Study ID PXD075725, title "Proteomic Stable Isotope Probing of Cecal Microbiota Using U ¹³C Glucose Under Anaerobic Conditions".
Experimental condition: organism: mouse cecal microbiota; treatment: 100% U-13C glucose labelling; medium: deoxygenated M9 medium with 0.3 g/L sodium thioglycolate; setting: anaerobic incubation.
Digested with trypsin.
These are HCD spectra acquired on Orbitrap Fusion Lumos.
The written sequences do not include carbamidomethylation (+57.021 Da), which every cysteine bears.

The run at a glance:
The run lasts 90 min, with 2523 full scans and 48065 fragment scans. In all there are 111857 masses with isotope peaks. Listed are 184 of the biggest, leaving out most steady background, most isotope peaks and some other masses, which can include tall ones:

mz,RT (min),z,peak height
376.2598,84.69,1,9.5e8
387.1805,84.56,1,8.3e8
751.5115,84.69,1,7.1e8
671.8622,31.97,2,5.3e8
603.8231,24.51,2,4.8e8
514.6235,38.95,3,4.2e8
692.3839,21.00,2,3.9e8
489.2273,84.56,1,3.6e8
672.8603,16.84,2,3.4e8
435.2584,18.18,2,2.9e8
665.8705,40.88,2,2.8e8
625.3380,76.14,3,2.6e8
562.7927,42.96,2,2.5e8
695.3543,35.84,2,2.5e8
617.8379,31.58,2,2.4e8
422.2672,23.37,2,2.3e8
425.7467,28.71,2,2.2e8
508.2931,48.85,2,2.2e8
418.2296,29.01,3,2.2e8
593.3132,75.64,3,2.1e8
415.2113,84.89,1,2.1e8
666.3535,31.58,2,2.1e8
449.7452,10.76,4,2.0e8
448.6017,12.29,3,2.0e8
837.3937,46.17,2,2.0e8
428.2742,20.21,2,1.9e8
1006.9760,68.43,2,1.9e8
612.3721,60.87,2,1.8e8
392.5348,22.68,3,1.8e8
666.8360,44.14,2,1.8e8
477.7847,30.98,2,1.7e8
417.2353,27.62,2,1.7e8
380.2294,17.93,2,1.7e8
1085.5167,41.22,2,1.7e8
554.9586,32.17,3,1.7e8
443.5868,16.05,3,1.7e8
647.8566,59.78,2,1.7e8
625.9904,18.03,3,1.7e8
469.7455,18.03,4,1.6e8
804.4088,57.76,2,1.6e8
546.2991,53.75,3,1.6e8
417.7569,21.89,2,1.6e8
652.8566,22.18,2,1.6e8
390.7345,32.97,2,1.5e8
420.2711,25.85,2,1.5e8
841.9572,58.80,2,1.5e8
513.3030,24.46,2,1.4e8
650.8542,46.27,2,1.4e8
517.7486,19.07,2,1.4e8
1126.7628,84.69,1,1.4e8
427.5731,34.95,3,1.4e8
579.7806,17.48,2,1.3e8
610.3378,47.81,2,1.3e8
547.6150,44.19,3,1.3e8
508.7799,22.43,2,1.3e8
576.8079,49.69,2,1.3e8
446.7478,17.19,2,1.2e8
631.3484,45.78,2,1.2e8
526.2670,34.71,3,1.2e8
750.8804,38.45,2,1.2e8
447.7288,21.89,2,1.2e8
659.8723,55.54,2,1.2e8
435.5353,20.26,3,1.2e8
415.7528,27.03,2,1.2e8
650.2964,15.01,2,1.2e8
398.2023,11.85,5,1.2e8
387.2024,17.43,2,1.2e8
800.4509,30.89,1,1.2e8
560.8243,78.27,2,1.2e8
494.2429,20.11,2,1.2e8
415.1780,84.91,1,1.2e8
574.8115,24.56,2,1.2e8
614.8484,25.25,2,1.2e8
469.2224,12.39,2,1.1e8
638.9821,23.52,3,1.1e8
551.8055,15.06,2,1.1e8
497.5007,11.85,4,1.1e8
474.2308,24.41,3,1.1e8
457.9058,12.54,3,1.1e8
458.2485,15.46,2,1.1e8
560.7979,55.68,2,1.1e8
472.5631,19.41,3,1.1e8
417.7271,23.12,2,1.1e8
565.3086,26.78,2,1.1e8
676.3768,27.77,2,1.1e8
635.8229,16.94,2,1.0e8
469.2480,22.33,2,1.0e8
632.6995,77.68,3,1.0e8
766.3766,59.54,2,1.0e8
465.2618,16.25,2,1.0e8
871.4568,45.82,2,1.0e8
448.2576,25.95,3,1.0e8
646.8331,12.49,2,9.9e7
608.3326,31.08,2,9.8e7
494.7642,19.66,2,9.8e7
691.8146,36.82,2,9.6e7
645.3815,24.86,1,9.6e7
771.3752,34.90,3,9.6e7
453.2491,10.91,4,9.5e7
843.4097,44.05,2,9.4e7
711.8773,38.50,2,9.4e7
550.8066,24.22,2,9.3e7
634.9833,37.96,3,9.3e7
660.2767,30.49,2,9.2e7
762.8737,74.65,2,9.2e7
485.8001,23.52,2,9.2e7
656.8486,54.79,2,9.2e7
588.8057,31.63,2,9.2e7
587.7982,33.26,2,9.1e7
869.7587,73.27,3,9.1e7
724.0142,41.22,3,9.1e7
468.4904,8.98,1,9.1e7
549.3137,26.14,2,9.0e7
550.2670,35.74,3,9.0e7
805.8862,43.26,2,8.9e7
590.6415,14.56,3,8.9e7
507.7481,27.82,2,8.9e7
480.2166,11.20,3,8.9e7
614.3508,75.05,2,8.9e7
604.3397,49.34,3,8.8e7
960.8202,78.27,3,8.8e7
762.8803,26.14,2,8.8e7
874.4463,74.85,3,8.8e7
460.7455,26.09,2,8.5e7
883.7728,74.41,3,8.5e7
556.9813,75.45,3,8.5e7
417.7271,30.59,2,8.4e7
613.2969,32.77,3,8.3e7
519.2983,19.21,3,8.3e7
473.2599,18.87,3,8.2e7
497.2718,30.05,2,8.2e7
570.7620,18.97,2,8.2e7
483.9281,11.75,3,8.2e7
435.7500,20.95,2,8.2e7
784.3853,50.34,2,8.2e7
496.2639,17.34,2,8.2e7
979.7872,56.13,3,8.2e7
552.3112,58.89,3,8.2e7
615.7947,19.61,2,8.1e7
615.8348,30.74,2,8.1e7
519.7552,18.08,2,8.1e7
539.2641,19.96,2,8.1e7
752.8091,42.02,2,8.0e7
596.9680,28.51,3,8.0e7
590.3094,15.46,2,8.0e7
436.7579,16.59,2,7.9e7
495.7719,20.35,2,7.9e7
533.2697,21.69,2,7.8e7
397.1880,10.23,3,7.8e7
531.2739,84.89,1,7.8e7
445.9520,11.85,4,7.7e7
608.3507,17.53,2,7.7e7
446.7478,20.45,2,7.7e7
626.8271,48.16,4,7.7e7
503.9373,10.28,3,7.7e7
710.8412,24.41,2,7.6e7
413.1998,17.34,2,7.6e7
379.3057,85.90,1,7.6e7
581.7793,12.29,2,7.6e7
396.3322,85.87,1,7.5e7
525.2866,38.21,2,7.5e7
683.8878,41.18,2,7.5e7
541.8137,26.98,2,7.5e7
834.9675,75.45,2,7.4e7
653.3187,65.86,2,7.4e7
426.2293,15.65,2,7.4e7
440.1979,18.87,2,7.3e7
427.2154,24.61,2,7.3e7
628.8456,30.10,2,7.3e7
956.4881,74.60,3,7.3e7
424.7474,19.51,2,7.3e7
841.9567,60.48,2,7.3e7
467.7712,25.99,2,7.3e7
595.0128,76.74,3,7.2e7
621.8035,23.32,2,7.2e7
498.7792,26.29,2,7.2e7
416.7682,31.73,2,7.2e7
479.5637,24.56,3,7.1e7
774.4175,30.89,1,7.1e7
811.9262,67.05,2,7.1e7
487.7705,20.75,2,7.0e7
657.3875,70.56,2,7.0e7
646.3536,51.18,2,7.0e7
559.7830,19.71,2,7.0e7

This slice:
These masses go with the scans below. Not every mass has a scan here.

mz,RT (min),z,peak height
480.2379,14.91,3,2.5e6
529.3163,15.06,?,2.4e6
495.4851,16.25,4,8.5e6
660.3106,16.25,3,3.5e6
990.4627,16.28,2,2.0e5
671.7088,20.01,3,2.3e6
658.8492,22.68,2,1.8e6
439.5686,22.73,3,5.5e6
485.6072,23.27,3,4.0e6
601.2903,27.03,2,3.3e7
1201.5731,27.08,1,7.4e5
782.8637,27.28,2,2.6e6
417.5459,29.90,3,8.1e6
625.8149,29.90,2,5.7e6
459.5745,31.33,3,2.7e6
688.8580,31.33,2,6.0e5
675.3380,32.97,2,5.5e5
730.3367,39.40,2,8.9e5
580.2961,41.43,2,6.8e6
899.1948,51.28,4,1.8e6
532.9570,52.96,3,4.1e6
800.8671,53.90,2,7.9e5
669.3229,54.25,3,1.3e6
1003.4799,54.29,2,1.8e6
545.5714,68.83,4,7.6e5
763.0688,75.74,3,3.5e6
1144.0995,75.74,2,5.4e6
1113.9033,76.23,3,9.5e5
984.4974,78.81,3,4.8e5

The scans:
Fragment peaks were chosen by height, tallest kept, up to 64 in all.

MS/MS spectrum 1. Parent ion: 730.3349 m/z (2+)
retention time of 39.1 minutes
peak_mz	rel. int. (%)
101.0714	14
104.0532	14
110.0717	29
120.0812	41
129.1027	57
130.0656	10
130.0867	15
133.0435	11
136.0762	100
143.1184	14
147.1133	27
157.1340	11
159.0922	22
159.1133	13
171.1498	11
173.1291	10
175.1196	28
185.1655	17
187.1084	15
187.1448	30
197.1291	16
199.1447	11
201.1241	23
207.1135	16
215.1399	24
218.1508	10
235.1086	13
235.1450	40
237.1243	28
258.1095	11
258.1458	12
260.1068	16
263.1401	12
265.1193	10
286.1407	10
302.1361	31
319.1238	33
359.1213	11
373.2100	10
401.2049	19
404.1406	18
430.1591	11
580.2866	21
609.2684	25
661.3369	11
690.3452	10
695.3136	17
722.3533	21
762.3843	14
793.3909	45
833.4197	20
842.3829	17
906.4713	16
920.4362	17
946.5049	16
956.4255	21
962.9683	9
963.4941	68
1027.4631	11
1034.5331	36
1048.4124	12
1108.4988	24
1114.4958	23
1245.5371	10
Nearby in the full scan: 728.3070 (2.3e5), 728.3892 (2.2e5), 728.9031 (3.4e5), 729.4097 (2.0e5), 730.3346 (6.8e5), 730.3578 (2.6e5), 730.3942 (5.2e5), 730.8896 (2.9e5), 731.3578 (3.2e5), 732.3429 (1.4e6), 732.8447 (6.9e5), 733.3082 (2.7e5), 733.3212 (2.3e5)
Peak labels: [(175.1196, "y1+ +R"), (580.2866, "y5+"), (695.3136, "y6+ +D"), (842.3829, "y7+ +F"), (956.4255, "y8+ +N"), (1027.4631, "y9+ +A"), (1245.5371, "y11+ +MS"), (215.1399, "b2+ +LT"), (1114.4958, "b10+"), (197.1291, "b2-H2O+"), (187.1448, "a2+"), (104.0532, "imm. M"), (120.0812, "imm. F"), (136.0762, "imm. Y")]
Top hit: LTMSANFDYANGR
Confidence: very high
Alternatives: none in contention

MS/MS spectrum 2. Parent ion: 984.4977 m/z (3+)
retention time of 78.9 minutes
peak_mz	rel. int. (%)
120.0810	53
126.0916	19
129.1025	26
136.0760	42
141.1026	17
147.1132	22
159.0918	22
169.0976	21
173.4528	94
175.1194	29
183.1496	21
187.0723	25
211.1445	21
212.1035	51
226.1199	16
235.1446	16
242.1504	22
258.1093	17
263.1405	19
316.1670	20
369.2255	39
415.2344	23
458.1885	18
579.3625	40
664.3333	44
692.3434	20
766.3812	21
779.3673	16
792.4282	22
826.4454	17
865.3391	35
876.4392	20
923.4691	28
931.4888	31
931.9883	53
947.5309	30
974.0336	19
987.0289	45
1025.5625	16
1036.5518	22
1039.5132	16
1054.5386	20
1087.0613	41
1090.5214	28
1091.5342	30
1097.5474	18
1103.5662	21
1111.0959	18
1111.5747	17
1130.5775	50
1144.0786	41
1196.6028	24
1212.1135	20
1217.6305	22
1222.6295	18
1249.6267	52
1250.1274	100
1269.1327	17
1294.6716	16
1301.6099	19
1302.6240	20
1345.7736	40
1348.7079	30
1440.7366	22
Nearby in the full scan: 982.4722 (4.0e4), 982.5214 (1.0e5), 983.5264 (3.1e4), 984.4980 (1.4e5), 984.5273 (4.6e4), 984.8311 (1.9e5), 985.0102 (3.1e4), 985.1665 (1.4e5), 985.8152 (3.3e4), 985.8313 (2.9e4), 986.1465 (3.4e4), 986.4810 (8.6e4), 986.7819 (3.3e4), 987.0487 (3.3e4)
Peak labels: [(147.1132, "y1+ +K"), (664.3333, "y5+"), (792.4282, "y6+ +K"), (923.4691, "y7+ +M"), (1036.5518, "y8+ +L"), (1222.6295, "y9+ +W"), (1440.7366, "y11+ +FA"), (931.4888, "y15++"), (1087.0613, "y18++ +PDV"), (1130.5775, "y19++ +S"), (1212.1135, "y20++ +Y"), (1269.1327, "y21++ +N"), (169.0976, "b2+ +AP"), (316.1670, "b3+ +F"), (415.2344, "b4+ +V"), (692.3434, "b6+ +NY"), (779.3673, "b7+ +S"), (1090.5214, "b10+ +PDV"), (1301.6099, "b12+ +PN"), (129.1025, "y1-H2O+"), (141.1026, "a2+"), (120.0810, "imm. F"), (136.0760, "imm. Y"), (159.0918, "imm. W"), (931.9883, "y15++ M+1"), (1091.5342, "b10+ M+1"), (1302.6240, "b12+ M+1")]
Top hit: APFVNYSPDVPNPLFAWLMKPEYQK
Confidence: very high
Alternatives: none in contention

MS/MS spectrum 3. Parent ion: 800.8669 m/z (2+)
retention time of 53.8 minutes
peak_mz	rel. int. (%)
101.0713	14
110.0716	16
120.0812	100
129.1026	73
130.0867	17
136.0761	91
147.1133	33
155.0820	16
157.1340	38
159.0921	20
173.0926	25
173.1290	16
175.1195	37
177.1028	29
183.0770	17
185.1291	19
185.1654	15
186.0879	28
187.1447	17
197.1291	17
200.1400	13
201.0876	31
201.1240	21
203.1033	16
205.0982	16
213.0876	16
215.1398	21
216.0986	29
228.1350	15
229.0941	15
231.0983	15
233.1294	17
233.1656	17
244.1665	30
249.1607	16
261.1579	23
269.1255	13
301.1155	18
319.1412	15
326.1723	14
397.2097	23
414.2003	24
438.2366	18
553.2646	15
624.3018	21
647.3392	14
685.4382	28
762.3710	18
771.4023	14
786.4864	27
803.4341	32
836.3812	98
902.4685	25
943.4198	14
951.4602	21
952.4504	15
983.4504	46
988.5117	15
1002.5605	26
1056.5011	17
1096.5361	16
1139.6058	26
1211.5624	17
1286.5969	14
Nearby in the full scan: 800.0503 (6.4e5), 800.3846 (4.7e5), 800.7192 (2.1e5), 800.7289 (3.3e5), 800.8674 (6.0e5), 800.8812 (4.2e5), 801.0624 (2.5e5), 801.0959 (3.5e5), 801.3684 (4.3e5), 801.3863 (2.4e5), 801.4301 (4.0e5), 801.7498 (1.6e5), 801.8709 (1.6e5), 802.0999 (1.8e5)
Peak labels: [(147.1133, "y1+ +K"), (438.2366, "y4+ +AGY"), (624.3018, "y6+ +GE"), (836.3812, "y8+ +PD"), (983.4504, "y9+ +F"), (1096.5361, "y10+ +L"), (1211.5624, "y11+ +D"), (205.0982, "b2+ +GF"), (319.1412, "b3+ +N"), (129.1026, "y1-H2O+"), (130.0867, "y1-NH3+"), (177.1028, "a2+"), (301.1155, "internal NAD"), (414.2003, "internal NADL"), (120.0812, "imm. F"), (136.0761, "imm. Y")]
Top hit: GFNADLFPDGEAGYK
Confidence: very high
Alternatives: none in contention

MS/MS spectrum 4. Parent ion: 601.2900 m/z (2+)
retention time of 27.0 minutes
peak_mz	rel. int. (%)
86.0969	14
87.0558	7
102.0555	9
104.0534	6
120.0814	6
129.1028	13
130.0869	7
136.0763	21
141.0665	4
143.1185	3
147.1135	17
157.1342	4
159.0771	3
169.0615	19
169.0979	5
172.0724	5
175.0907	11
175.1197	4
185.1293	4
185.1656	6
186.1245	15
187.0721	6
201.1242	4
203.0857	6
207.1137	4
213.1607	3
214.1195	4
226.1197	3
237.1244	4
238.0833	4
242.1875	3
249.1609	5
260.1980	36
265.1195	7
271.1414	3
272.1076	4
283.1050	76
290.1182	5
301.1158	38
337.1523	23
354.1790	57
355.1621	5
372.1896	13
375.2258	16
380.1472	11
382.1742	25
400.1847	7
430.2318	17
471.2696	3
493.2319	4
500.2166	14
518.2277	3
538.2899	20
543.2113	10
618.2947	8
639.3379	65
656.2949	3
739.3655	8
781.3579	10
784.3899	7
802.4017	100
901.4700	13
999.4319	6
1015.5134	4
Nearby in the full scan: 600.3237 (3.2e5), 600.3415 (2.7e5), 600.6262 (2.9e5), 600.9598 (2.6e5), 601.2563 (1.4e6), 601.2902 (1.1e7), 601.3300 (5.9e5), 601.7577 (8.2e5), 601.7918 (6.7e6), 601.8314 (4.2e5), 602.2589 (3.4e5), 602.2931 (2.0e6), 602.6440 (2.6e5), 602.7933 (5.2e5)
Peak labels: [(147.1135, "y1+ +K"), (260.1980, "y2+ +L"), (375.2258, "y3+ +D"), (538.2899, "y4+ +Y"), (639.3379, "y5+ +T"), (802.4017, "y6+ +Y"), (901.4700, "y7+ +V"), (1015.5134, "y8+ +N"), (187.0721, "b2+ +EG"), (301.1158, "b3+ +N"), (400.1847, "b4+ +V"), (129.1028, "y1-H2O+"), (130.0869, "y1-NH3+"), (242.1875, "y2-H2O+"), (784.3899, "y6-H2O+"), (169.0615, "b2-H2O+"), (283.1050, "b3-H2O+"), (382.1742, "b4-H2O+"), (102.0555, "a1+"), (159.0771, "a2+"), (372.1896, "a4+"), (172.0724, "internal GN"), (186.1245, "internal NV-CO"), (214.1195, "internal NV"), (237.1244, "internal YT-CO"), (265.1195, "internal YT"), (271.1414, "internal GNV"), (380.1472, "internal TYD"), (493.2319, "internal TYDL"), (543.2113, "internal YTYD"), (86.0969, "imm. L/I"), (87.0558, "imm. N"), (136.0763, "imm. Y")]
Top hit: EGNVYTYDLK
Confidence: very high
Alternatives: none in contention

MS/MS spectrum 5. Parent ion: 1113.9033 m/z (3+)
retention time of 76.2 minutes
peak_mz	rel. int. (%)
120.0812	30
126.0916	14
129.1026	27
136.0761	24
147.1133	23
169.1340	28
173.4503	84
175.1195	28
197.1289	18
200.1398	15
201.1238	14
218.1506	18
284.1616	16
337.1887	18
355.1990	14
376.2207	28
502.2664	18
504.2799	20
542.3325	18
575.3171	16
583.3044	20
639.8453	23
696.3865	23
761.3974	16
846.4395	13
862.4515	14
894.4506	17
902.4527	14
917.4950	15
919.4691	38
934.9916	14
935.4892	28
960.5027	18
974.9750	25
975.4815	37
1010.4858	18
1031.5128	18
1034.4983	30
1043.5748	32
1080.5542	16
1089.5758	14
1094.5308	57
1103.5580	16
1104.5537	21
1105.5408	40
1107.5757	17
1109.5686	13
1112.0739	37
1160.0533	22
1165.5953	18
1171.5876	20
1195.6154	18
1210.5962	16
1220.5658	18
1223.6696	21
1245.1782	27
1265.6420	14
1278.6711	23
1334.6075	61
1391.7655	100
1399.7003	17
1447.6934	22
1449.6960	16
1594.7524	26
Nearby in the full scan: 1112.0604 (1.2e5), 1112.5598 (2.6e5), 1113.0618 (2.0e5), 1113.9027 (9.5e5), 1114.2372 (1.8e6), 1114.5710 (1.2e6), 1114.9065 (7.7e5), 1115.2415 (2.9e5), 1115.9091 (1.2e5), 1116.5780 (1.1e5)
Peak labels: [(147.1133, "y1+ +K"), (218.1506, "y2+ +A"), (376.2207, "y4+ +GT"), (504.2799, "y5+ +Q"), (575.3171, "y6+ +A"), (761.3974, "y7+ +W"), (862.4515, "y8+ +T"), (919.4691, "y9+ +G"), (1034.4983, "y10+ +D"), (1105.5408, "y11+ +A"), (1220.5658, "y12+ +D"), (1334.6075, "y13+ +N"), (1447.6934, "y14+ +I"), (1594.7524, "y15+ +F"), (974.9750, "y19++"), (1031.5128, "y20++ +L"), (1165.5953, "b11+"), (583.3044, "b11++"), (1278.6711, "b12+ +L"), (639.8453, "b12++"), (1391.7655, "b13+ +L"), (696.3865, "b13++"), (129.1026, "y1-H2O+"), (200.1398, "y2-H2O+"), (201.1238, "y2-NH3+"), (902.4527, "y9-NH3+"), (1109.5686, "b21-NH3++"), (169.1340, "internal PV-CO"), (197.1289, "internal PV"), (284.1616, "internal PVS"), (355.1990, "internal PVSA"), (502.2664, "internal PVSAF"), (120.0812, "imm. F"), (975.4815, "y19++ M+1")]
Top hit: VVRPINAQDGDLLPVSAFINDADGTWAQGTAK
Confidence: very high
Alternatives: none in contention

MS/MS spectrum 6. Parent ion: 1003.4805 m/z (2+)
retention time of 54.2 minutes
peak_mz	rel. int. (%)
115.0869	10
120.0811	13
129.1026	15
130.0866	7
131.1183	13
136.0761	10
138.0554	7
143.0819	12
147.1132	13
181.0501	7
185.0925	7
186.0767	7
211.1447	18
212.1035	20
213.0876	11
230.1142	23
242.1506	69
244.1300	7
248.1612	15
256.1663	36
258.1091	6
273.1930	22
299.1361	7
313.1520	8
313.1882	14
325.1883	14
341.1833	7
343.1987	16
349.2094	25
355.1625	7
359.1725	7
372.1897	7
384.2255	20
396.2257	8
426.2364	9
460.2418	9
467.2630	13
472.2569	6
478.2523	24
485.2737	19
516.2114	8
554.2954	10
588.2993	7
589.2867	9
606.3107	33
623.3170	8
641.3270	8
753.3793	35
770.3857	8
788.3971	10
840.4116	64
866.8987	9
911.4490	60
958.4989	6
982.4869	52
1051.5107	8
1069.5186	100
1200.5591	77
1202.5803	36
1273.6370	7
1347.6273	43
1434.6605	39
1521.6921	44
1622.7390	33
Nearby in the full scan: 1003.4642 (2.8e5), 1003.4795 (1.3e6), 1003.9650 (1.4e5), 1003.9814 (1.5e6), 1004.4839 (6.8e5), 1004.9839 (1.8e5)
Peak labels: [(147.1132, "y1+ +K"), (248.1612, "y2+ +T"), (349.2094, "y3+ +T"), (478.2523, "y4+ +E"), (606.3107, "y5+ +Q"), (753.3793, "y6+ +F"), (840.4116, "y7+ +S"), (911.4490, "y8+ +A"), (982.4869, "y9+ +A"), (1069.5186, "y10+ +S"), (1200.5591, "y11+ +M"), (1347.6273, "y12+ +F"), (1434.6605, "y13+ +S"), (1521.6921, "y14+ +S"), (1622.7390, "y15+ +T"), (143.0819, "b2+ +AA"), (256.1663, "b3+ +L"), (384.2255, "b4+ +Q"), (485.2737, "b5+ +T"), (129.1026, "y1-H2O+"), (130.0866, "y1-NH3+"), (460.2418, "y4-H2O+"), (588.2993, "y5-H2O+"), (589.2867, "y5-NH3+"), (1051.5107, "y10-H2O+"), (866.8987, "y16-H2O++"), (467.2630, "b5-H2O+"), (554.2954, "b6-H2O+"), (641.3270, "b7-H2O+"), (788.3971, "b8-H2O+"), (115.0869, "a2+"), (212.1035, "internal QT-H2O"), (230.1142, "internal QT"), (242.1506, "internal LQ"), (258.1091, "internal QE"), (313.1882, "internal ALQ"), (325.1883, "internal LQT-H2O"), (343.1987, "internal LQT"), (120.0811, "imm. F")]
Top hit: AALQTSSFMSAASFQETTK
Confidence: very high
Alternatives: none in contention

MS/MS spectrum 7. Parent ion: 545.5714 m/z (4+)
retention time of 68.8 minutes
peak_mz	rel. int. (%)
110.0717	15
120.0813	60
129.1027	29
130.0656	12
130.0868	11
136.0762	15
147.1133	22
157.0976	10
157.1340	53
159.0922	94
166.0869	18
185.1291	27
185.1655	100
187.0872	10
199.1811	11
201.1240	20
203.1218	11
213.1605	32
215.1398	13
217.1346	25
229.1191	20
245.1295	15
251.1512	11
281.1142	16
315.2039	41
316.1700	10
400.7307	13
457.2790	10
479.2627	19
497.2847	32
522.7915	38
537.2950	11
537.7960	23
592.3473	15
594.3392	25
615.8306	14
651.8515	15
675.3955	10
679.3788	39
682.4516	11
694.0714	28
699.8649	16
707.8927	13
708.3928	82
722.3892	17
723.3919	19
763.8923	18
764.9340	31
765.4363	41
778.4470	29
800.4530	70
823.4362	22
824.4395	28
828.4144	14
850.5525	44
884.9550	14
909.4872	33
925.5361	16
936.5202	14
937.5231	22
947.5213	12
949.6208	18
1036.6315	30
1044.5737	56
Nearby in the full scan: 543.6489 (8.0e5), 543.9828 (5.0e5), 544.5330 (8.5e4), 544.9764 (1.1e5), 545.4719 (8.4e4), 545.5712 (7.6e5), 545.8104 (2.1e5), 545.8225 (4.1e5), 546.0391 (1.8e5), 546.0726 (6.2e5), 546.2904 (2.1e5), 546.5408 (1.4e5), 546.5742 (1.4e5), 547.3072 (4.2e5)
Peak labels: [(147.1133, "y1+ +K"), (800.4530, "y7+"), (400.7307, "y7++"), (947.5213, "y8+ +F"), (1044.5737, "y9+ +P"), (522.7915, "y9++"), (615.8306, "y10++ +W"), (694.0714, "y18+++"), (157.0976, "b2+ +VG"), (949.6208, "b9+"), (130.0868, "y1-NH3+"), (129.1027, "a2+"), (120.0813, "imm. F"), (159.0922, "imm. W")]
Top hit: VGIVRPITLWPFPDKAIEK
Confidence: high
Alternatives: none in contention

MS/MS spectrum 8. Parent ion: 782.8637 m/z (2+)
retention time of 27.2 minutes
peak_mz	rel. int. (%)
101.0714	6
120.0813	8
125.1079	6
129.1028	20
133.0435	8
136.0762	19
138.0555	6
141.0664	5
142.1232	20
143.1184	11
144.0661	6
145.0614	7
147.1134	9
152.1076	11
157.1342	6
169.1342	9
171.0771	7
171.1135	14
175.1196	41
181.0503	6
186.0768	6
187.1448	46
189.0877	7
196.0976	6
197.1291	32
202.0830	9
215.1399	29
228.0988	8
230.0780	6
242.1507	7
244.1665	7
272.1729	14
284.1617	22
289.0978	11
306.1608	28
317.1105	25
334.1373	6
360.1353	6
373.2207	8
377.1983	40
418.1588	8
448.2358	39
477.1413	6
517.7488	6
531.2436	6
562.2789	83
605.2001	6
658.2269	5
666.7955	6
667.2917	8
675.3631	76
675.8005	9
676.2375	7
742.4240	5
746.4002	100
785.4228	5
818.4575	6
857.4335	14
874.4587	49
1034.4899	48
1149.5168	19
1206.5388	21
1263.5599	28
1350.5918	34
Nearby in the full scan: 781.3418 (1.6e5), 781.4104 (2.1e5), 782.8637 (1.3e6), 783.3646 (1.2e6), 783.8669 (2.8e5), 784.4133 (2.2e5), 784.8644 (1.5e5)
Peak labels: [(175.1196, "y1+ +R"), (306.1608, "y2+ +M"), (377.1983, "y3+ +A"), (448.2358, "y4+ +A"), (562.2789, "y5+ +N"), (675.3631, "y6+ +L"), (746.4002, "y7+ +A"), (874.4587, "y8+ +Q"), (1034.4899, "y9+ +C"), (517.7488, "y9++"), (1149.5168, "y10+ +D"), (1206.5388, "y11+ +G"), (1263.5599, "y12+ +G"), (1350.5918, "y13+ +S"), (675.8005, "y13++"), (215.1399, "b2+ +LT"), (531.2436, "b6+"), (857.4335, "y8-NH3+"), (666.7955, "y13-H2O++"), (667.2917, "y13-NH3++"), (197.1291, "b2-H2O+"), (284.1617, "b3-H2O+"), (187.1448, "a2+"), (145.0614, "internal SG"), (171.0771, "internal TS-H2O"), (189.0877, "internal TS"), (202.0830, "internal SGG"), (230.0780, "internal GGD"), (289.0978, "internal CQ"), (317.1105, "internal SGGD"), (360.1353, "internal CQA"), (101.0714, "imm. Q"), (133.0435, "imm. C(cam)")]
Top hit: LTSGGDCQALNAAMR
Confidence: very high
Alternatives: none in contention

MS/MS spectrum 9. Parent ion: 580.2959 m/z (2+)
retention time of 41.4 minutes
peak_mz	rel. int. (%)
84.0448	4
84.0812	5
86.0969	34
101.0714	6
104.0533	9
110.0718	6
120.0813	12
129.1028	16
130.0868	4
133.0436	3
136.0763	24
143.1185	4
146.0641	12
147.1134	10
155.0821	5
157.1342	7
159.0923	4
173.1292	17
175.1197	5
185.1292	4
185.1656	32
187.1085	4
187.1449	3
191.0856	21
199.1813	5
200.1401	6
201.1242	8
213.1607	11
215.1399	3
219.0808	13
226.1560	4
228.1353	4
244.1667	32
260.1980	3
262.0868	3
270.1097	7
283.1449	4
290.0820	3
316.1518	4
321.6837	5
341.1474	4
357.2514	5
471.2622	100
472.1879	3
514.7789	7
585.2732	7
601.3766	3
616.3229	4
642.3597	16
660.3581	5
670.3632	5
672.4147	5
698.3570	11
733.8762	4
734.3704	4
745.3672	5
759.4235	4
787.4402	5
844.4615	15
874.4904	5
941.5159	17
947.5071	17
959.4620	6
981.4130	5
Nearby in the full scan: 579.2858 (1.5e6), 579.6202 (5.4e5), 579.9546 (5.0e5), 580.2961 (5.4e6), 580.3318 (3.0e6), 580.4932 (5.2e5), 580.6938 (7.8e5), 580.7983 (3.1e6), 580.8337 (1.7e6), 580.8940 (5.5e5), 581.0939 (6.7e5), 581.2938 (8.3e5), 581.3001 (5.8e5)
Peak labels: [(147.1134, "y1+ +K"), (244.1667, "y2+ +P"), (357.2514, "y3+ +L"), (601.3766, "y5+ +ML"), (672.4147, "y6+ +A"), (787.4402, "y7+ +D"), (844.4615, "y8+ +G"), (941.5159, "y9+ +P"), (471.2622, "y9++"), (514.7789, "y10++ +S"), (219.0808, "b2+ +MS"), (129.1028, "y1-H2O+"), (130.0868, "y1-NH3+"), (226.1560, "y2-H2O+"), (191.0856, "a2+"), (155.0821, "internal PG"), (270.1097, "internal PGD"), (341.1474, "internal PGDA"), (472.1879, "internal PGDAM"), (585.2732, "internal PGDAML"), (84.0812, "imm. K-NH3"), (86.0969, "imm. L/I"), (104.0533, "imm. M")]
Top hit: MSPGDAMLLPK
Confidence: very high
Alternatives: none in contention

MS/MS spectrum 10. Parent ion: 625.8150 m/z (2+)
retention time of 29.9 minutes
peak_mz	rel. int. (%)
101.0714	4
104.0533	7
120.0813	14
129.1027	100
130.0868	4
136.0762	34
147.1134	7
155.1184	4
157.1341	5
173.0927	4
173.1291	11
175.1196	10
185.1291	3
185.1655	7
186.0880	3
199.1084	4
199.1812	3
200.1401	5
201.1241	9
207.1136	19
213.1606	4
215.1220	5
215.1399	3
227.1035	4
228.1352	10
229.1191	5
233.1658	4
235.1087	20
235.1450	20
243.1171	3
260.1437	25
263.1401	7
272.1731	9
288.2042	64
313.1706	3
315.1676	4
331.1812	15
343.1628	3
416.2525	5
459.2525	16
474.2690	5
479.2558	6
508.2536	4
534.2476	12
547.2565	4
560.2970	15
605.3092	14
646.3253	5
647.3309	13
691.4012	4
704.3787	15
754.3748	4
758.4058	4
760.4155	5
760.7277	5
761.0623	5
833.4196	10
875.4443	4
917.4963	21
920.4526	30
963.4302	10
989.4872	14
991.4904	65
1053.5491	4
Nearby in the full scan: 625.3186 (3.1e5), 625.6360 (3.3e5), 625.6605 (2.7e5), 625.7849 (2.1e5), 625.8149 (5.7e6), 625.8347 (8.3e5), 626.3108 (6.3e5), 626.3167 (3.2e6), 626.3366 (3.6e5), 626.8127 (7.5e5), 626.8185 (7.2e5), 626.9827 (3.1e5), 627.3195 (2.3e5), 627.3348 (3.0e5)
Peak labels: [(175.1196, "y1+ +R"), (288.2042, "y2+ +L"), (474.2690, "y4+ +AD"), (605.3092, "y5+ +M"), (704.3787, "y6+ +V"), (833.4196, "y7+ +E"), (920.4526, "y8+ +S"), (991.4904, "y9+ +A"), (560.2970, "y10++ +K"), (260.1437, "b2+ +MK"), (331.1812, "b3+ +A"), (547.2565, "b5+ +SE"), (646.3253, "b6+ +V"), (963.4302, "b9+ +MAD"), (243.1171, "b2-NH3+"), (313.1706, "b3-H2O+"), (104.0533, "imm. M")]
Top hit: MKASEVMADLR
Confidence: very high
Alternatives: none in contention

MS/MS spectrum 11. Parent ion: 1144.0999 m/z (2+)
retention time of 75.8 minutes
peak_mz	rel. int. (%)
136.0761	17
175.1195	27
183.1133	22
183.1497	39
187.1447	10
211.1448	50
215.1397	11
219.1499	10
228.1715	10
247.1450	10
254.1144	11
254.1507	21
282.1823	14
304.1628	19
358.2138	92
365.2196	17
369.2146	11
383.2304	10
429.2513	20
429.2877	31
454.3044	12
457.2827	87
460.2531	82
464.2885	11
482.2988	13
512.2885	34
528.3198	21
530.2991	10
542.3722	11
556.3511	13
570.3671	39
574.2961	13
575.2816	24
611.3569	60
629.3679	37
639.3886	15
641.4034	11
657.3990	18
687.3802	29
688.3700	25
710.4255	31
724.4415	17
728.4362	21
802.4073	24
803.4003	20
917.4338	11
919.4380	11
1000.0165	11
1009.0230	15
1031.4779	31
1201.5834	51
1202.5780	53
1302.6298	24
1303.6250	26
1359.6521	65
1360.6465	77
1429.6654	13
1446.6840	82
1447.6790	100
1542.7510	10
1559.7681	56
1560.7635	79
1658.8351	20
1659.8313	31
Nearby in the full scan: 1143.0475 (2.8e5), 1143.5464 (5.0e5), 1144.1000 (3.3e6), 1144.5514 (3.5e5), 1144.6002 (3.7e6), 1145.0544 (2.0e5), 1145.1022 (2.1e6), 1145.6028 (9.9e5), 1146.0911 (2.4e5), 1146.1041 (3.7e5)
Peak labels: [(175.1195, "y1+ +R"), (304.1628, "y2+ +E"), (460.2531, "y4+ +GV"), (574.2961, "y5+ +N"), (687.3802, "y6+ +L"), (802.4073, "y7+ +D"), (917.4338, "y8+ +D"), (1031.4779, "y9+ +N"), (1201.5834, "y11+ +GL"), (1302.6298, "y12+ +T"), (1359.6521, "y13+ +G"), (1446.6840, "y14+ +S"), (1559.7681, "y15+ +L"), (1658.8351, "y16+ +V"), (369.2146, "b4+"), (482.2988, "b5+ +L"), (629.3679, "b6+ +F"), (728.4362, "b7+ +V"), (1429.6654, "y14-NH3+"), (1542.7510, "y15-NH3+"), (1000.0165, "y19-NH3++"), (183.1133, "b2-H2O+"), (254.1507, "b3-H2O+"), (464.2885, "b5-H2O+"), (611.3569, "b6-H2O+"), (710.4255, "b7-H2O+"), (454.3044, "a5+"), (183.1497, "internal PL-CO"), (211.1448, "internal PL"), (219.1499, "internal FV-CO"), (247.1450, "internal FV"), (282.1823, "internal APL"), (358.2138, "internal PLF"), (383.2304, "internal TAPL"), (429.2513, "internal APLF"), (457.2827, "internal PLFV"), (570.3671, "internal PLFVL"), (657.3990, "internal PLFVLS"), (1202.5780, "y11+ M+1"), (1303.6250, "y12+ M+1"), (1360.6465, "y13+ M+1"), (1447.6790, "y14+ M+1"), (1560.7635, "y15+ M+1"), (1659.8313, "y16+ M+1")]
Top hit: VTAPLFVLSGTGLNDDLNGVER
Confidence: very high
Alternatives: none in contention

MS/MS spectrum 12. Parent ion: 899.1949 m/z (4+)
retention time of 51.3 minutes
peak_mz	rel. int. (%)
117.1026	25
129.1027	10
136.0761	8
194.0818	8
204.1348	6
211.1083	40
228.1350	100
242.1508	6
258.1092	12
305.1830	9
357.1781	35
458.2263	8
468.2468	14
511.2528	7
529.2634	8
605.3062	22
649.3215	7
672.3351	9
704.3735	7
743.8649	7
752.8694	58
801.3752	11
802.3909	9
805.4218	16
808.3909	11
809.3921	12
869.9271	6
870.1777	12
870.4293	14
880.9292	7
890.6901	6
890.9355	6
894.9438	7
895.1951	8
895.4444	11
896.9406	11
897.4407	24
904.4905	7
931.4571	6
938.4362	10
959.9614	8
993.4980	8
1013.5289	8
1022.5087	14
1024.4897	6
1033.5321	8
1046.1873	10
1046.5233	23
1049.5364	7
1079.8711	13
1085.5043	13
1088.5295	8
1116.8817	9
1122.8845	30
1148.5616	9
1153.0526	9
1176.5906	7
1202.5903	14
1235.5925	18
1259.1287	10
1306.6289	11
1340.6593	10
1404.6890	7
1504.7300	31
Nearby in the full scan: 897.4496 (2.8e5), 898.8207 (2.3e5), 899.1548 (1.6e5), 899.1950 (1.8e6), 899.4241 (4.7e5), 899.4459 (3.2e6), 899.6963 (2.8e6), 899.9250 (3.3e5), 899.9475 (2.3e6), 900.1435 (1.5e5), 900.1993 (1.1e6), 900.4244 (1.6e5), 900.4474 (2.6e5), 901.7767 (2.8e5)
Peak labels: [(204.1348, "y2+ +GK"), (305.1830, "y3+ +T"), (468.2468, "y4+ +Y"), (605.3062, "y5+ +H"), (704.3735, "y6+ +V"), (805.4218, "y7+ +T"), (904.4905, "y8+ +V"), (1033.5321, "y9+ +E"), (1148.5616, "y10+ +D"), (1235.5925, "y11+ +S"), (1306.6289, "y12+ +A"), (1504.7300, "y14+ +PT"), (752.8694, "y14++"), (880.9292, "y17++ +GAQ"), (931.4571, "y18++ +T"), (959.9614, "y19++ +G"), (1024.4897, "y20++ +E"), (1088.5295, "y21++ +K"), (1153.0526, "y22++ +E"), (1202.5903, "y23++ +V"), (1259.1287, "y24++ +I"), (1340.6593, "y25++ +Y"), (1404.6890, "y26++ +Q"), (993.4980, "y28+++ +GL"), (1022.5087, "y29+++ +S"), (1046.1873, "y30+++ +A"), (1079.8711, "y31+++ +T"), (1122.8845, "y32+++ +E"), (228.1350, "b2+ +VQ"), (357.1781, "b3+ +E"), (458.2263, "b4+ +T"), (529.2634, "b5+ +A"), (129.1027, "y1-H2O+"), (743.8649, "y14-H2O++"), (808.3909, "y15-NH3++"), (211.1083, "b2-NH3+"), (511.2528, "b5-H2O+"), (897.4407, "b9-NH3+"), (894.9438, "precursor-NH3++++"), (242.1508, "internal LQ"), (258.1092, "internal QE"), (136.0761, "imm. Y"), (895.1951, "precursor-NH3++++ M+1"), (895.4444, "precursor-NH3++++ M+2"), (1046.5233, "y30+++ M+1")]
Top hit: VQETASGLQYIVEKEGTGAQPTASDEVTVHYTGK
Confidence: very high
Alternatives: none in contention

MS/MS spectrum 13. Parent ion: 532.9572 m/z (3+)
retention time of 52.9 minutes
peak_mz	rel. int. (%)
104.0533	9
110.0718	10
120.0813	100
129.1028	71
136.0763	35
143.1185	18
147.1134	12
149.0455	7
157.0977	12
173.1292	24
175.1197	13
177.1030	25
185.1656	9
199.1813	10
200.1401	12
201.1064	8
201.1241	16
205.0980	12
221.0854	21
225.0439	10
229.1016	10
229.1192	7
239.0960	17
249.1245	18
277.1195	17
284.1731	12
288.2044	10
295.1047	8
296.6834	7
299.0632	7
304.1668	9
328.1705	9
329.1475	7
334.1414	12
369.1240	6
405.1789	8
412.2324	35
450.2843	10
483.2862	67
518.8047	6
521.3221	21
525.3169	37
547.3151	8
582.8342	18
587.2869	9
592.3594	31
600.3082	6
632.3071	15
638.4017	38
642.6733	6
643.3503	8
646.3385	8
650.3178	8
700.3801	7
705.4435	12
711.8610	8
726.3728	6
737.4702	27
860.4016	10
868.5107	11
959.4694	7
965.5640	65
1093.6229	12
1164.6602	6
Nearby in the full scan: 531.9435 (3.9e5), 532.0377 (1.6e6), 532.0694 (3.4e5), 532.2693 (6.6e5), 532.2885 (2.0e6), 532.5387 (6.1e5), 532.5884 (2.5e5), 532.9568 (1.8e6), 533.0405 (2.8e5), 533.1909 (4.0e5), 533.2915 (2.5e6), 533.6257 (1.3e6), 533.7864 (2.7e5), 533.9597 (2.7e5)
Peak labels: [(147.1134, "y1+ +K"), (284.1731, "y2+ +H"), (412.2324, "y4+ +GA"), (525.3169, "y5+ +L"), (638.4017, "y6+ +I"), (737.4702, "y7+ +V"), (868.5107, "y8+ +M"), (965.5640, "y9+ +P"), (483.2862, "y9++"), (518.8047, "y10++ +A"), (1093.6229, "y11+ +G"), (547.3151, "y11++"), (1164.6602, "y12+ +A"), (582.8342, "y12++"), (157.0977, "b2+ +VG"), (304.1668, "b3+ +F"), (632.3071, "b7+"), (860.4016, "b9+ +PM"), (959.4694, "b10+ +V"), (129.1028, "a2+"), (177.1030, "internal GF-CO"), (201.1064, "internal PM-CO"), (205.0980, "internal GF"), (229.1016, "internal PM"), (249.1245, "internal FE-CO"), (277.1195, "internal FE"), (328.1705, "internal PMV"), (329.1475, "internal EAGA"), (334.1414, "internal GFE"), (405.1789, "internal GFEA"), (104.0533, "imm. M"), (110.0718, "imm. H"), (120.0813, "imm. F")]
Top hit: VGFEAGAPMVILGAHK
Confidence: very high
Alternatives: none in contention

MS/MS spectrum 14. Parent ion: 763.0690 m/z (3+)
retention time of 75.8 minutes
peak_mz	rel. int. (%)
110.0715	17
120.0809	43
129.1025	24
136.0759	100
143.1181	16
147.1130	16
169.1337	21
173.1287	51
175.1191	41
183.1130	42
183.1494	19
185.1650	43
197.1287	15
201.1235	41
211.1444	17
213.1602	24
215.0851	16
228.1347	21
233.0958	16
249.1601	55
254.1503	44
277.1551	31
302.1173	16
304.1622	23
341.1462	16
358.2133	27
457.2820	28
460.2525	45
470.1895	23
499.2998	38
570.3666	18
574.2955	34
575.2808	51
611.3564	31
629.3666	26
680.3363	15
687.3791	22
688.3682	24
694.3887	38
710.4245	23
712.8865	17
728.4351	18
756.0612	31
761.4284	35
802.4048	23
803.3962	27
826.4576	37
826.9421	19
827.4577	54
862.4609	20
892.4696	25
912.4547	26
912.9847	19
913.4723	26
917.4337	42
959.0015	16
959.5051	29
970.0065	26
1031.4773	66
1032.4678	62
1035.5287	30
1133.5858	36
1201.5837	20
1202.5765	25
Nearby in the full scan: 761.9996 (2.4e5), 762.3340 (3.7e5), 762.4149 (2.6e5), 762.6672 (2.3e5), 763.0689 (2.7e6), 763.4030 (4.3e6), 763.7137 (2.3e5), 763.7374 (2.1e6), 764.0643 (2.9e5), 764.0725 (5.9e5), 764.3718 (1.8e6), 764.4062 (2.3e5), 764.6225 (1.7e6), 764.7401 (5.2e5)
The same neutral mass as scan 11, in a different charge state and at about the same time. Shared peaks include scan 11's y2+, y4+, y5+, y6+, y7+, y8+, y9+ and y11+.
Peak labels: [(175.1191, "y1+ +R"), (304.1622, "y2+ +E"), (460.2525, "y4+ +GV"), (574.2955, "y5+ +N"), (687.3791, "y6+ +L"), (802.4048, "y7+ +D"), (917.4337, "y8+ +D"), (1031.4773, "y9+ +N"), (1201.5837, "y11+ +GL"), (680.3363, "y13++ +GT"), (201.1235, "b2+ +VT"), (629.3666, "b6+"), (728.4351, "b7+ +V"), (1035.5287, "y20-NH3++"), (183.1130, "b2-H2O+"), (254.1503, "b3-H2O+"), (611.3564, "b6-H2O+"), (710.4245, "b7-H2O+"), (173.1287, "a2+"), (358.2133, "internal PLF"), (457.2820, "internal PLFV"), (570.3666, "internal PLFVL"), (120.0809, "imm. F"), (1202.5765, "y11+ M+1")]
Top hit: VTAPLFVLSGTGLNDDLNGVER
Confidence: very high
Alternatives: none in contention

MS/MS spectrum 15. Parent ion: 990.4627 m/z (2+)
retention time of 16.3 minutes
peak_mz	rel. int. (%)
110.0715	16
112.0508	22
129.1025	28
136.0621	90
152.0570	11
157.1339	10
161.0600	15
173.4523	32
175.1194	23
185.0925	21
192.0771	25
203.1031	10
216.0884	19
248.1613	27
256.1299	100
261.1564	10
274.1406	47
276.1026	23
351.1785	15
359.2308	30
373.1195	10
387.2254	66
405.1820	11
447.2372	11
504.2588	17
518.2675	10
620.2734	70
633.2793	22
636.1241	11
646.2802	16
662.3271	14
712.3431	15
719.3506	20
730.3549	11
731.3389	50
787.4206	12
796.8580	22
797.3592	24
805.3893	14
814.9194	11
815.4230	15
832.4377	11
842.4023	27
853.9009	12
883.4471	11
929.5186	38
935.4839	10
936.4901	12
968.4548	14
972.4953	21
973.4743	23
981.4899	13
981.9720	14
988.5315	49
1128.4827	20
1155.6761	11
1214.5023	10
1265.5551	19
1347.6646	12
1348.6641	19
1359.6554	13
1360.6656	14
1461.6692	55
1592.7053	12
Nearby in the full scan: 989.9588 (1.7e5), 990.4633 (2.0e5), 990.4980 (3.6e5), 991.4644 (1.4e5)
Peak labels: [(248.1613, "y2+ +TK"), (620.2734, "y5+ +PCD"), (805.3893, "y7+ +GK"), (968.4548, "y8+ +Y"), (1128.4827, "y9+ +C"), (1265.5551, "y10+ +H"), (633.2793, "y10++"), (1461.6692, "y12+ +PV"), (731.3389, "y12++"), (1592.7053, "y13+ +M"), (796.8580, "y13++"), (203.1031, "b2+ +TT"), (274.1406, "b3+ +A"), (387.2254, "b4+ +I"), (518.2675, "b5+ +M"), (1359.6554, "b12+"), (129.1025, "y1-H2O+"), (730.3549, "y6-H2O+"), (185.0925, "b2-H2O+"), (256.1299, "b3-H2O+"), (359.2308, "a4+"), (373.1195, "internal PCD"), (110.0715, "imm. H"), (797.3592, "y13++ M+1"), (1360.6656, "b12+ M+1")]
Top hit: TTAIMPVHCYGKPCDTK as its M+1 isotope
Confidence: very high
Alternatives: none in contention

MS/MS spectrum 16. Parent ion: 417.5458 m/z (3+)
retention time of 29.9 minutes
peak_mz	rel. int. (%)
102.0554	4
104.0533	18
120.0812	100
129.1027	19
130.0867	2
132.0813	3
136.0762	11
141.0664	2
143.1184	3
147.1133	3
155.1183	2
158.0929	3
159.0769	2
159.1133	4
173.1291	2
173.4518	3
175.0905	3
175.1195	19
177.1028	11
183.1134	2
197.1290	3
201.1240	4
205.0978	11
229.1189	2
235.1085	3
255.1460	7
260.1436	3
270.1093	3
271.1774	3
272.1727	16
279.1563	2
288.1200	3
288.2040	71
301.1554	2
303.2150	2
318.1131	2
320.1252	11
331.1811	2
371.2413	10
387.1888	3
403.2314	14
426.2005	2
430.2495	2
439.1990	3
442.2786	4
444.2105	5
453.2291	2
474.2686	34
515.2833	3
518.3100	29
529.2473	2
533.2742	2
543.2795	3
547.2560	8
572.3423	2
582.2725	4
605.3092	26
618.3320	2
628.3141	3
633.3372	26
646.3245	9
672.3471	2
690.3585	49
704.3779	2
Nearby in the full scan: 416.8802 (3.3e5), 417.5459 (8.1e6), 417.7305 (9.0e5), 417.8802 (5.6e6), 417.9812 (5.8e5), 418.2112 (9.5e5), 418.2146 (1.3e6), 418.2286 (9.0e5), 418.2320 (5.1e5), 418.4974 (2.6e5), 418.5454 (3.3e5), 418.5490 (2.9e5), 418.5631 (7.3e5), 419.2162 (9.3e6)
Same neutral mass as scan 10, at another charge and at about the same time. The peaks in common include that scan's b3+, b5+, b6+, y1+, y2+, y4+, y5+ and y6+.
Peak labels: [(175.1195, "y1+ +R"), (288.2040, "y2+ +L"), (403.2314, "y3+ +D"), (474.2686, "y4+ +A"), (605.3092, "y5+ +M"), (704.3779, "y6+ +V"), (260.1436, "b2+ +MK"), (331.1811, "b3+ +A"), (547.2560, "b5+ +SE"), (646.3245, "b6+ +V"), (158.0929, "y1-NH3+"), (271.1774, "y2-NH3+"), (529.2473, "b5-H2O+"), (628.3141, "b6-H2O+"), (618.3320, "a6+"), (270.1093, "internal ASE-H2O"), (288.1200, "internal ASE"), (318.1131, "internal MAD"), (387.1888, "internal ASEV"), (102.0554, "imm. E"), (104.0533, "imm. M")]
Top hit: MKASEVMADLR
Confidence: very high
Alternatives: none in contention

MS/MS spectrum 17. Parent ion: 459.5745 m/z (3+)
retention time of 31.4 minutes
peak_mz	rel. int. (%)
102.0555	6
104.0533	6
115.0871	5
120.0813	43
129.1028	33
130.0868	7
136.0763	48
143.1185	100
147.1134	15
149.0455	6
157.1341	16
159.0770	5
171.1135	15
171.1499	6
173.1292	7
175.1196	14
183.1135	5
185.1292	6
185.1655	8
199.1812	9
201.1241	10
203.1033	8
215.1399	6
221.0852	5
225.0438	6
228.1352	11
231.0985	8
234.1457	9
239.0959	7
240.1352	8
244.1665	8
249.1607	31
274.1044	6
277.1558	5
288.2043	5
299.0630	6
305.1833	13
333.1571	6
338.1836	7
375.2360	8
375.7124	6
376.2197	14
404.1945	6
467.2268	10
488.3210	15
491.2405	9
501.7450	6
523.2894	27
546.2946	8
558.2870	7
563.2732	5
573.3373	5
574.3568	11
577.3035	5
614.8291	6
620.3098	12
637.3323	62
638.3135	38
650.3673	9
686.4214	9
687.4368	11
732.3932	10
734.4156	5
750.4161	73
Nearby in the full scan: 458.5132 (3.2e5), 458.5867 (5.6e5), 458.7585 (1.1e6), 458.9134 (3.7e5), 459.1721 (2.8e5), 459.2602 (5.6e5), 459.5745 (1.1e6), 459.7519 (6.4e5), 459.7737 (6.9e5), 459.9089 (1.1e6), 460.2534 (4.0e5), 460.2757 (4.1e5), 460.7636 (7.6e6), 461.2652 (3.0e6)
Peak labels: [(147.1134, "y1+ +K"), (574.3568, "y5+"), (687.4368, "y6+ +I"), (546.2946, "y10++"), (129.1028, "y1-H2O+"), (130.0868, "y1-NH3+"), (102.0555, "a1+"), (159.0770, "a2+"), (104.0533, "imm. M")]
Top hit: EGVSDAMIADKIK
Confidence: high
Alternatives: none in contention

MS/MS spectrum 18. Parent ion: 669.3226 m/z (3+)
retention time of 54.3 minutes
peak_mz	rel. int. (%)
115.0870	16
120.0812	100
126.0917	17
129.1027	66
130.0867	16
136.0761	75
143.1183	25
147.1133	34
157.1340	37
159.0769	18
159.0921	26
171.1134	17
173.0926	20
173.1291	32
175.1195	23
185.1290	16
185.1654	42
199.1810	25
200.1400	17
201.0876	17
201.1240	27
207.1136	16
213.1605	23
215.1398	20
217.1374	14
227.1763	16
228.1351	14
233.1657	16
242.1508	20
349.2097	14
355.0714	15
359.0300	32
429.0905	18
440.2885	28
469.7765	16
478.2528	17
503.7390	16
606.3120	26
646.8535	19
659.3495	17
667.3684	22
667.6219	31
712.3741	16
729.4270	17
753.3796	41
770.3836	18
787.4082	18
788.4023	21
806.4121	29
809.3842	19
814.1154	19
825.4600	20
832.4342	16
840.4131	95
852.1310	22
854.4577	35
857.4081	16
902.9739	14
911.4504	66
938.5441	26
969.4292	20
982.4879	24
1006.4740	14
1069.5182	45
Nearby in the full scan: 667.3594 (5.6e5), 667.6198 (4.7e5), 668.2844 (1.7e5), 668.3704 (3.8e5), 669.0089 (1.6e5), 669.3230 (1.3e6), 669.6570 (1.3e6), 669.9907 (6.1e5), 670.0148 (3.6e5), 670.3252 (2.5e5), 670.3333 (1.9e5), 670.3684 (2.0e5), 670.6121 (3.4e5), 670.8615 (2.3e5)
Same neutral mass as scan 6, at another charge and at about the same time. The peaks in common include that scan's y3+, y4+, y5+, y6+, y7+, y8+, y9+ and y10+.
Peak labels: [(147.1133, "y1+ +K"), (349.2097, "y3+ +TT"), (478.2528, "y4+ +E"), (606.3120, "y5+ +Q"), (753.3796, "y6+ +F"), (840.4131, "y7+ +S"), (911.4504, "y8+ +A"), (982.4879, "y9+ +A"), (1069.5182, "y10+ +S"), (806.4121, "b8+"), (129.1027, "y1-H2O+"), (130.0867, "y1-NH3+"), (788.4023, "b8-H2O+"), (1006.4740, "b10-H2O+"), (115.0870, "a2+"), (120.0812, "imm. F")]
Top hit: AALQTSSFMSAASFQETTK
Confidence: very high
Alternatives: none in contention

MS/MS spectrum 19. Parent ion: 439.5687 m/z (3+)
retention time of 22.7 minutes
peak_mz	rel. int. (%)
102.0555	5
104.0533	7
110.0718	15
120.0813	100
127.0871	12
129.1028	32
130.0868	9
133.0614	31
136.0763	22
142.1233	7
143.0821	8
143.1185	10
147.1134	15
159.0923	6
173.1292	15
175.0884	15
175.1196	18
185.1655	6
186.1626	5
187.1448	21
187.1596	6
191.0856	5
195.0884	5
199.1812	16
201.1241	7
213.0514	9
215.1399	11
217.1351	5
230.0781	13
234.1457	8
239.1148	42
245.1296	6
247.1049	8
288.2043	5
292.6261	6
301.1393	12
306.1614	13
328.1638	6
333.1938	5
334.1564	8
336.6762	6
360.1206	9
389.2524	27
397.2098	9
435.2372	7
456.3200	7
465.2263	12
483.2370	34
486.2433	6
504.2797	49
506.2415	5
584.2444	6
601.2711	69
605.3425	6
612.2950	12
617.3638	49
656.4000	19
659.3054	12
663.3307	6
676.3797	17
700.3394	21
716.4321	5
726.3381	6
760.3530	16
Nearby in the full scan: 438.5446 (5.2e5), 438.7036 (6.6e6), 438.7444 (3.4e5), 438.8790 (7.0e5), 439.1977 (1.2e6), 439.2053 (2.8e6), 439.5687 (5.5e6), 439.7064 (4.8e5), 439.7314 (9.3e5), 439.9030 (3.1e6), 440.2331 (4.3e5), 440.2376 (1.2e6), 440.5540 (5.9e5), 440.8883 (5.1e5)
Peak labels: [(175.1196, "y1+ +R"), (288.2043, "y2+ +L"), (389.2524, "y3+ +T"), (504.2797, "y4+ +D"), (617.3638, "y5+ +L"), (716.4321, "y6+ +V"), (486.2433, "b4+"), (601.2711, "b5+ +D"), (301.1393, "b5++"), (700.3394, "b6+ +V"), (584.2444, "b5-NH3+"), (292.6261, "b5-NH3++")]
Top hit: SRNQDVLDTLR
Confidence: very high
Alternatives: none in contention

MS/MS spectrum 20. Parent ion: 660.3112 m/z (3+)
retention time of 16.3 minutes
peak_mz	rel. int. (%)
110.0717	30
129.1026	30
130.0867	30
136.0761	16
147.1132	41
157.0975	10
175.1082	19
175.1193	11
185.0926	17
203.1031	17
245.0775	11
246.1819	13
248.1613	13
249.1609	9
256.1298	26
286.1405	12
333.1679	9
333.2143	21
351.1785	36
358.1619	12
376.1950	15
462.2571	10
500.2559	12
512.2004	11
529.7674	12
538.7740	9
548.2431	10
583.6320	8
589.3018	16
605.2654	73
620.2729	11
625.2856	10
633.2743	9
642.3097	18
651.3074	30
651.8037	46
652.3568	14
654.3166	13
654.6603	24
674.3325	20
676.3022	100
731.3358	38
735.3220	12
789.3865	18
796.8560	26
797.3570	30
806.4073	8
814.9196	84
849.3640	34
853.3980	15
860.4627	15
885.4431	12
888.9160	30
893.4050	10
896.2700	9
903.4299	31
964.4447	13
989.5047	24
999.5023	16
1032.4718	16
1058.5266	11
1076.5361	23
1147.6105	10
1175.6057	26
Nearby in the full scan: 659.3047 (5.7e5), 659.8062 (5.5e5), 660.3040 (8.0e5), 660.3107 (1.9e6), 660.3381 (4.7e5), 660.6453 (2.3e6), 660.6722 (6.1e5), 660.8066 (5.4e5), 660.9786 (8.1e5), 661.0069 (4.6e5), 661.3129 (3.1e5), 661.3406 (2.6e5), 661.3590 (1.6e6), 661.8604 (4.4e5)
Peak labels: [(147.1132, "y1+ +K"), (248.1613, "y2+ +T"), (620.2729, "y5+ +PCD"), (633.2743, "y10++"), (731.3358, "y12++ +PV"), (796.8560, "y13++ +M"), (853.3980, "y14++ +I"), (888.9160, "y15++ +A"), (203.1031, "b2+ +TT"), (129.1026, "y1-H2O+"), (130.0867, "y1-NH3+"), (185.0926, "b2-H2O+"), (256.1298, "b3-H2O+"), (500.2559, "b5-H2O+"), (175.1082, "a2+"), (110.0717, "imm. H"), (136.0761, "imm. Y"), (797.3570, "y13++ M+1")]
Top hit: TTAIMPVHCYGKPCDTK
Confidence: very high
Alternatives: none in contention

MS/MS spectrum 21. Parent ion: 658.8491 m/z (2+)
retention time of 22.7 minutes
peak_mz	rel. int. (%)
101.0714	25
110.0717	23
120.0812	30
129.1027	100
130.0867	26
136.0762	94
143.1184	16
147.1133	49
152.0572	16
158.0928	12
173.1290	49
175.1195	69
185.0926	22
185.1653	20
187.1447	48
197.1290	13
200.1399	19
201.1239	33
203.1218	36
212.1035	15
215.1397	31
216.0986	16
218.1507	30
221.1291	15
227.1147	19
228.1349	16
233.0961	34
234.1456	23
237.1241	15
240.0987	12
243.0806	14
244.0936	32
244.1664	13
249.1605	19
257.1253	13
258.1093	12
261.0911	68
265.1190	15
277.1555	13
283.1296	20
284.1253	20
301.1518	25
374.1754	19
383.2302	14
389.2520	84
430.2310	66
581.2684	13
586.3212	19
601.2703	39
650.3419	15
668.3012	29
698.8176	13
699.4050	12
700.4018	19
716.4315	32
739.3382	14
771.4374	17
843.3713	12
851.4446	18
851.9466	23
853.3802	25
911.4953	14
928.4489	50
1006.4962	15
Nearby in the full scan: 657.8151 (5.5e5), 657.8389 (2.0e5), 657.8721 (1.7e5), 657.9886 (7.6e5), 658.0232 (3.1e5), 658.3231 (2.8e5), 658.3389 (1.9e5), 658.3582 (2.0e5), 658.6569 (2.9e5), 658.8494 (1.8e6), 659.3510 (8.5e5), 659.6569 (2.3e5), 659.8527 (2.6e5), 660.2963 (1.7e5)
The same neutral mass as scan 19, in a different charge state and at about the same time. Recurring here: that scan's b5+, y1+, y3+ and y6+.
Peak labels: [(175.1195, "y1+ +R"), (389.2520, "y3+ +TL"), (716.4315, "y6+ +VLD"), (601.2703, "b5+"), (928.4489, "b8+ +VLD"), (158.0928, "y1-NH3+"), (699.4050, "y6-NH3+"), (227.1147, "b2-NH3+"), (650.3419, "precursor-NH3++"), (101.0714, "imm. Q")]
Top hit: SRNQDVLDTLR
Confidence: high
Alternatives: none in contention

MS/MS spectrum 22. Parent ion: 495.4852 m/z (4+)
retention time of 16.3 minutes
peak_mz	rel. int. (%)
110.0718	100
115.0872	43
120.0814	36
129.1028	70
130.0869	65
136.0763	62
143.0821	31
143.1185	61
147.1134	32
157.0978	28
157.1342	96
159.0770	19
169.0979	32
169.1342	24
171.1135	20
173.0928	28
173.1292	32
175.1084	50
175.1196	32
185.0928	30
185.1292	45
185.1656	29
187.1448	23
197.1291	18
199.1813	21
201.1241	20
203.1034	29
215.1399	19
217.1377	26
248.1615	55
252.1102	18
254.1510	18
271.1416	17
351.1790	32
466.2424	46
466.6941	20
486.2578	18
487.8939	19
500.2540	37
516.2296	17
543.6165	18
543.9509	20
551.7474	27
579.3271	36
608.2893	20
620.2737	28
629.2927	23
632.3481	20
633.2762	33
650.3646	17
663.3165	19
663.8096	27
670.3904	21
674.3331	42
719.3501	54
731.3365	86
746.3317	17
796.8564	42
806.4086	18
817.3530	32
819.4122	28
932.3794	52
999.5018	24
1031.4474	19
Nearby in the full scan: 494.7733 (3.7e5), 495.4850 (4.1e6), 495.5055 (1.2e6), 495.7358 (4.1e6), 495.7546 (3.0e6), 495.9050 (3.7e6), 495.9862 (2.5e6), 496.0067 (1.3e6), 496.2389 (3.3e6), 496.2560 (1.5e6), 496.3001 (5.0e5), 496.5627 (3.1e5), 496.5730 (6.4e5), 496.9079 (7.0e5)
Same neutral mass as scan 20, in a different charge state and at about the same time. The peaks in common include scan 20's b2+, y1+, y2+, y5+, y10++, y12++ and y13++.
Peak labels: [(147.1134, "y1+ +K"), (248.1615, "y2+ +T"), (620.2737, "y5+ +PCD"), (633.2762, "y10++"), (731.3365, "y12++ +PV"), (487.8939, "y12+++"), (796.8564, "y13++ +M"), (203.1034, "b2+ +TT"), (129.1028, "y1-H2O+"), (130.0869, "y1-NH3+"), (173.0928, "y3-H2O++"), (185.0928, "b2-H2O+"), (500.2540, "b5-H2O+"), (175.1084, "a2+"), (110.0718, "imm. H"), (136.0763, "imm. Y")]
Top hit: TTAIMPVHCYGKPCDTK
Confidence: high
Alternatives: none in contention

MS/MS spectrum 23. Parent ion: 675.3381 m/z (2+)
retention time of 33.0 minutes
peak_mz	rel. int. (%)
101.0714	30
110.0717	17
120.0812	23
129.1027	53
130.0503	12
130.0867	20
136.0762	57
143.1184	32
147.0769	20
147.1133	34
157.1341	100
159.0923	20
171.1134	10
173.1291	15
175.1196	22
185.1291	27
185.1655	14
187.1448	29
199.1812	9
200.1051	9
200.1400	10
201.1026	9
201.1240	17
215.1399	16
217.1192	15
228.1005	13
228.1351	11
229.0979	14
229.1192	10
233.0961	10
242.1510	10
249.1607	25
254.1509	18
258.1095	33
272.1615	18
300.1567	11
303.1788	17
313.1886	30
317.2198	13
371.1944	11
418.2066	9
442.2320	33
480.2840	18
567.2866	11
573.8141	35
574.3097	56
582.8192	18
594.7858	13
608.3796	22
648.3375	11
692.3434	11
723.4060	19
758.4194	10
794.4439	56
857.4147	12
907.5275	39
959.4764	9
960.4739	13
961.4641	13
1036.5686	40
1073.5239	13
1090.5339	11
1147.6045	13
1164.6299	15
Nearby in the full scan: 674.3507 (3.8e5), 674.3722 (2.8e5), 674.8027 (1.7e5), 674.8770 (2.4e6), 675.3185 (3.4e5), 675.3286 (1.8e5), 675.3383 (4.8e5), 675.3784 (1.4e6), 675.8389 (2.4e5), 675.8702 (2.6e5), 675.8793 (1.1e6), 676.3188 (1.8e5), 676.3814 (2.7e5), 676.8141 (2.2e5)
Peak labels: [(175.1196, "y1+ +R"), (303.1788, "y2+ +Q"), (418.2066, "y3+ +D"), (758.4194, "y7+"), (1073.5239, "y10+ +DEA"), (249.1607, "a2+"), (101.0714, "imm. Q"), (136.0762, "imm. Y")]
Top hit: YIDEAAVIGDQR
Confidence: high
Alternatives: none in contention
Looks chimeric with: AIQEIADKYGLK, 2+, precursor 674.88. Ions: y1+ 147.1133, b2+ 185.1291, b3+ 313.1886, y3+ 317.2198, b4+ 442.2320, y4+ 480.2840, y5+ 608.3796, y6+ 723.4060, y7+ 794.4439, y8+ 907.5275, y9+ 1036.5686, y10+ 1164.6299

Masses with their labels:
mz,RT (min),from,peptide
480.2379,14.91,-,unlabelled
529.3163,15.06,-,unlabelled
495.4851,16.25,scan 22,TTAIMPVHCYGKPCDTK
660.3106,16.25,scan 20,TTAIMPVHCYGKPCDTK
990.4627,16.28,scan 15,TTAIMPVHCYGKPCDTK as its M+1 isotope
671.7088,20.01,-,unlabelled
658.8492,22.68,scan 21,SRNQDVLDTLR
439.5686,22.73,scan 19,SRNQDVLDTLR
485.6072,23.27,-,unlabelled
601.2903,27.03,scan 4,EGNVYTYDLK
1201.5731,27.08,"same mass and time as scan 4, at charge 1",EGNVYTYDLK
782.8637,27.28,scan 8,LTSGGDCQALNAAMR
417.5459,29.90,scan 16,MKASEVMADLR
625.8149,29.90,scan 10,MKASEVMADLR
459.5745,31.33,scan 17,EGVSDAMIADKIK
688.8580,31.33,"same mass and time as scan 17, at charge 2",EGVSDAMIADKIK
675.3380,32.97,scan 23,YIDEAAVIGDQR
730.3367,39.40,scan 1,LTMSANFDYANGR
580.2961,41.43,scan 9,MSPGDAMLLPK
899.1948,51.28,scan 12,VQETASGLQYIVEKEGTGAQPTASDEVTVHYTGK
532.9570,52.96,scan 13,VGFEAGAPMVILGAHK
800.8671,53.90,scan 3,GFNADLFPDGEAGYK
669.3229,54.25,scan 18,AALQTSSFMSAASFQETTK
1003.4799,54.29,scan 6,AALQTSSFMSAASFQETTK
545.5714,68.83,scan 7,VGIVRPITLWPFPDKAIEK
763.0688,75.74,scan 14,VTAPLFVLSGTGLNDDLNGVER
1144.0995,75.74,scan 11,VTAPLFVLSGTGLNDDLNGVER
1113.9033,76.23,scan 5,VVRPINAQDGDLLPVSAFINDADGTWAQGTAK
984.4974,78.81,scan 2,APFVNYSPDVPNPLFAWLMKPEYQK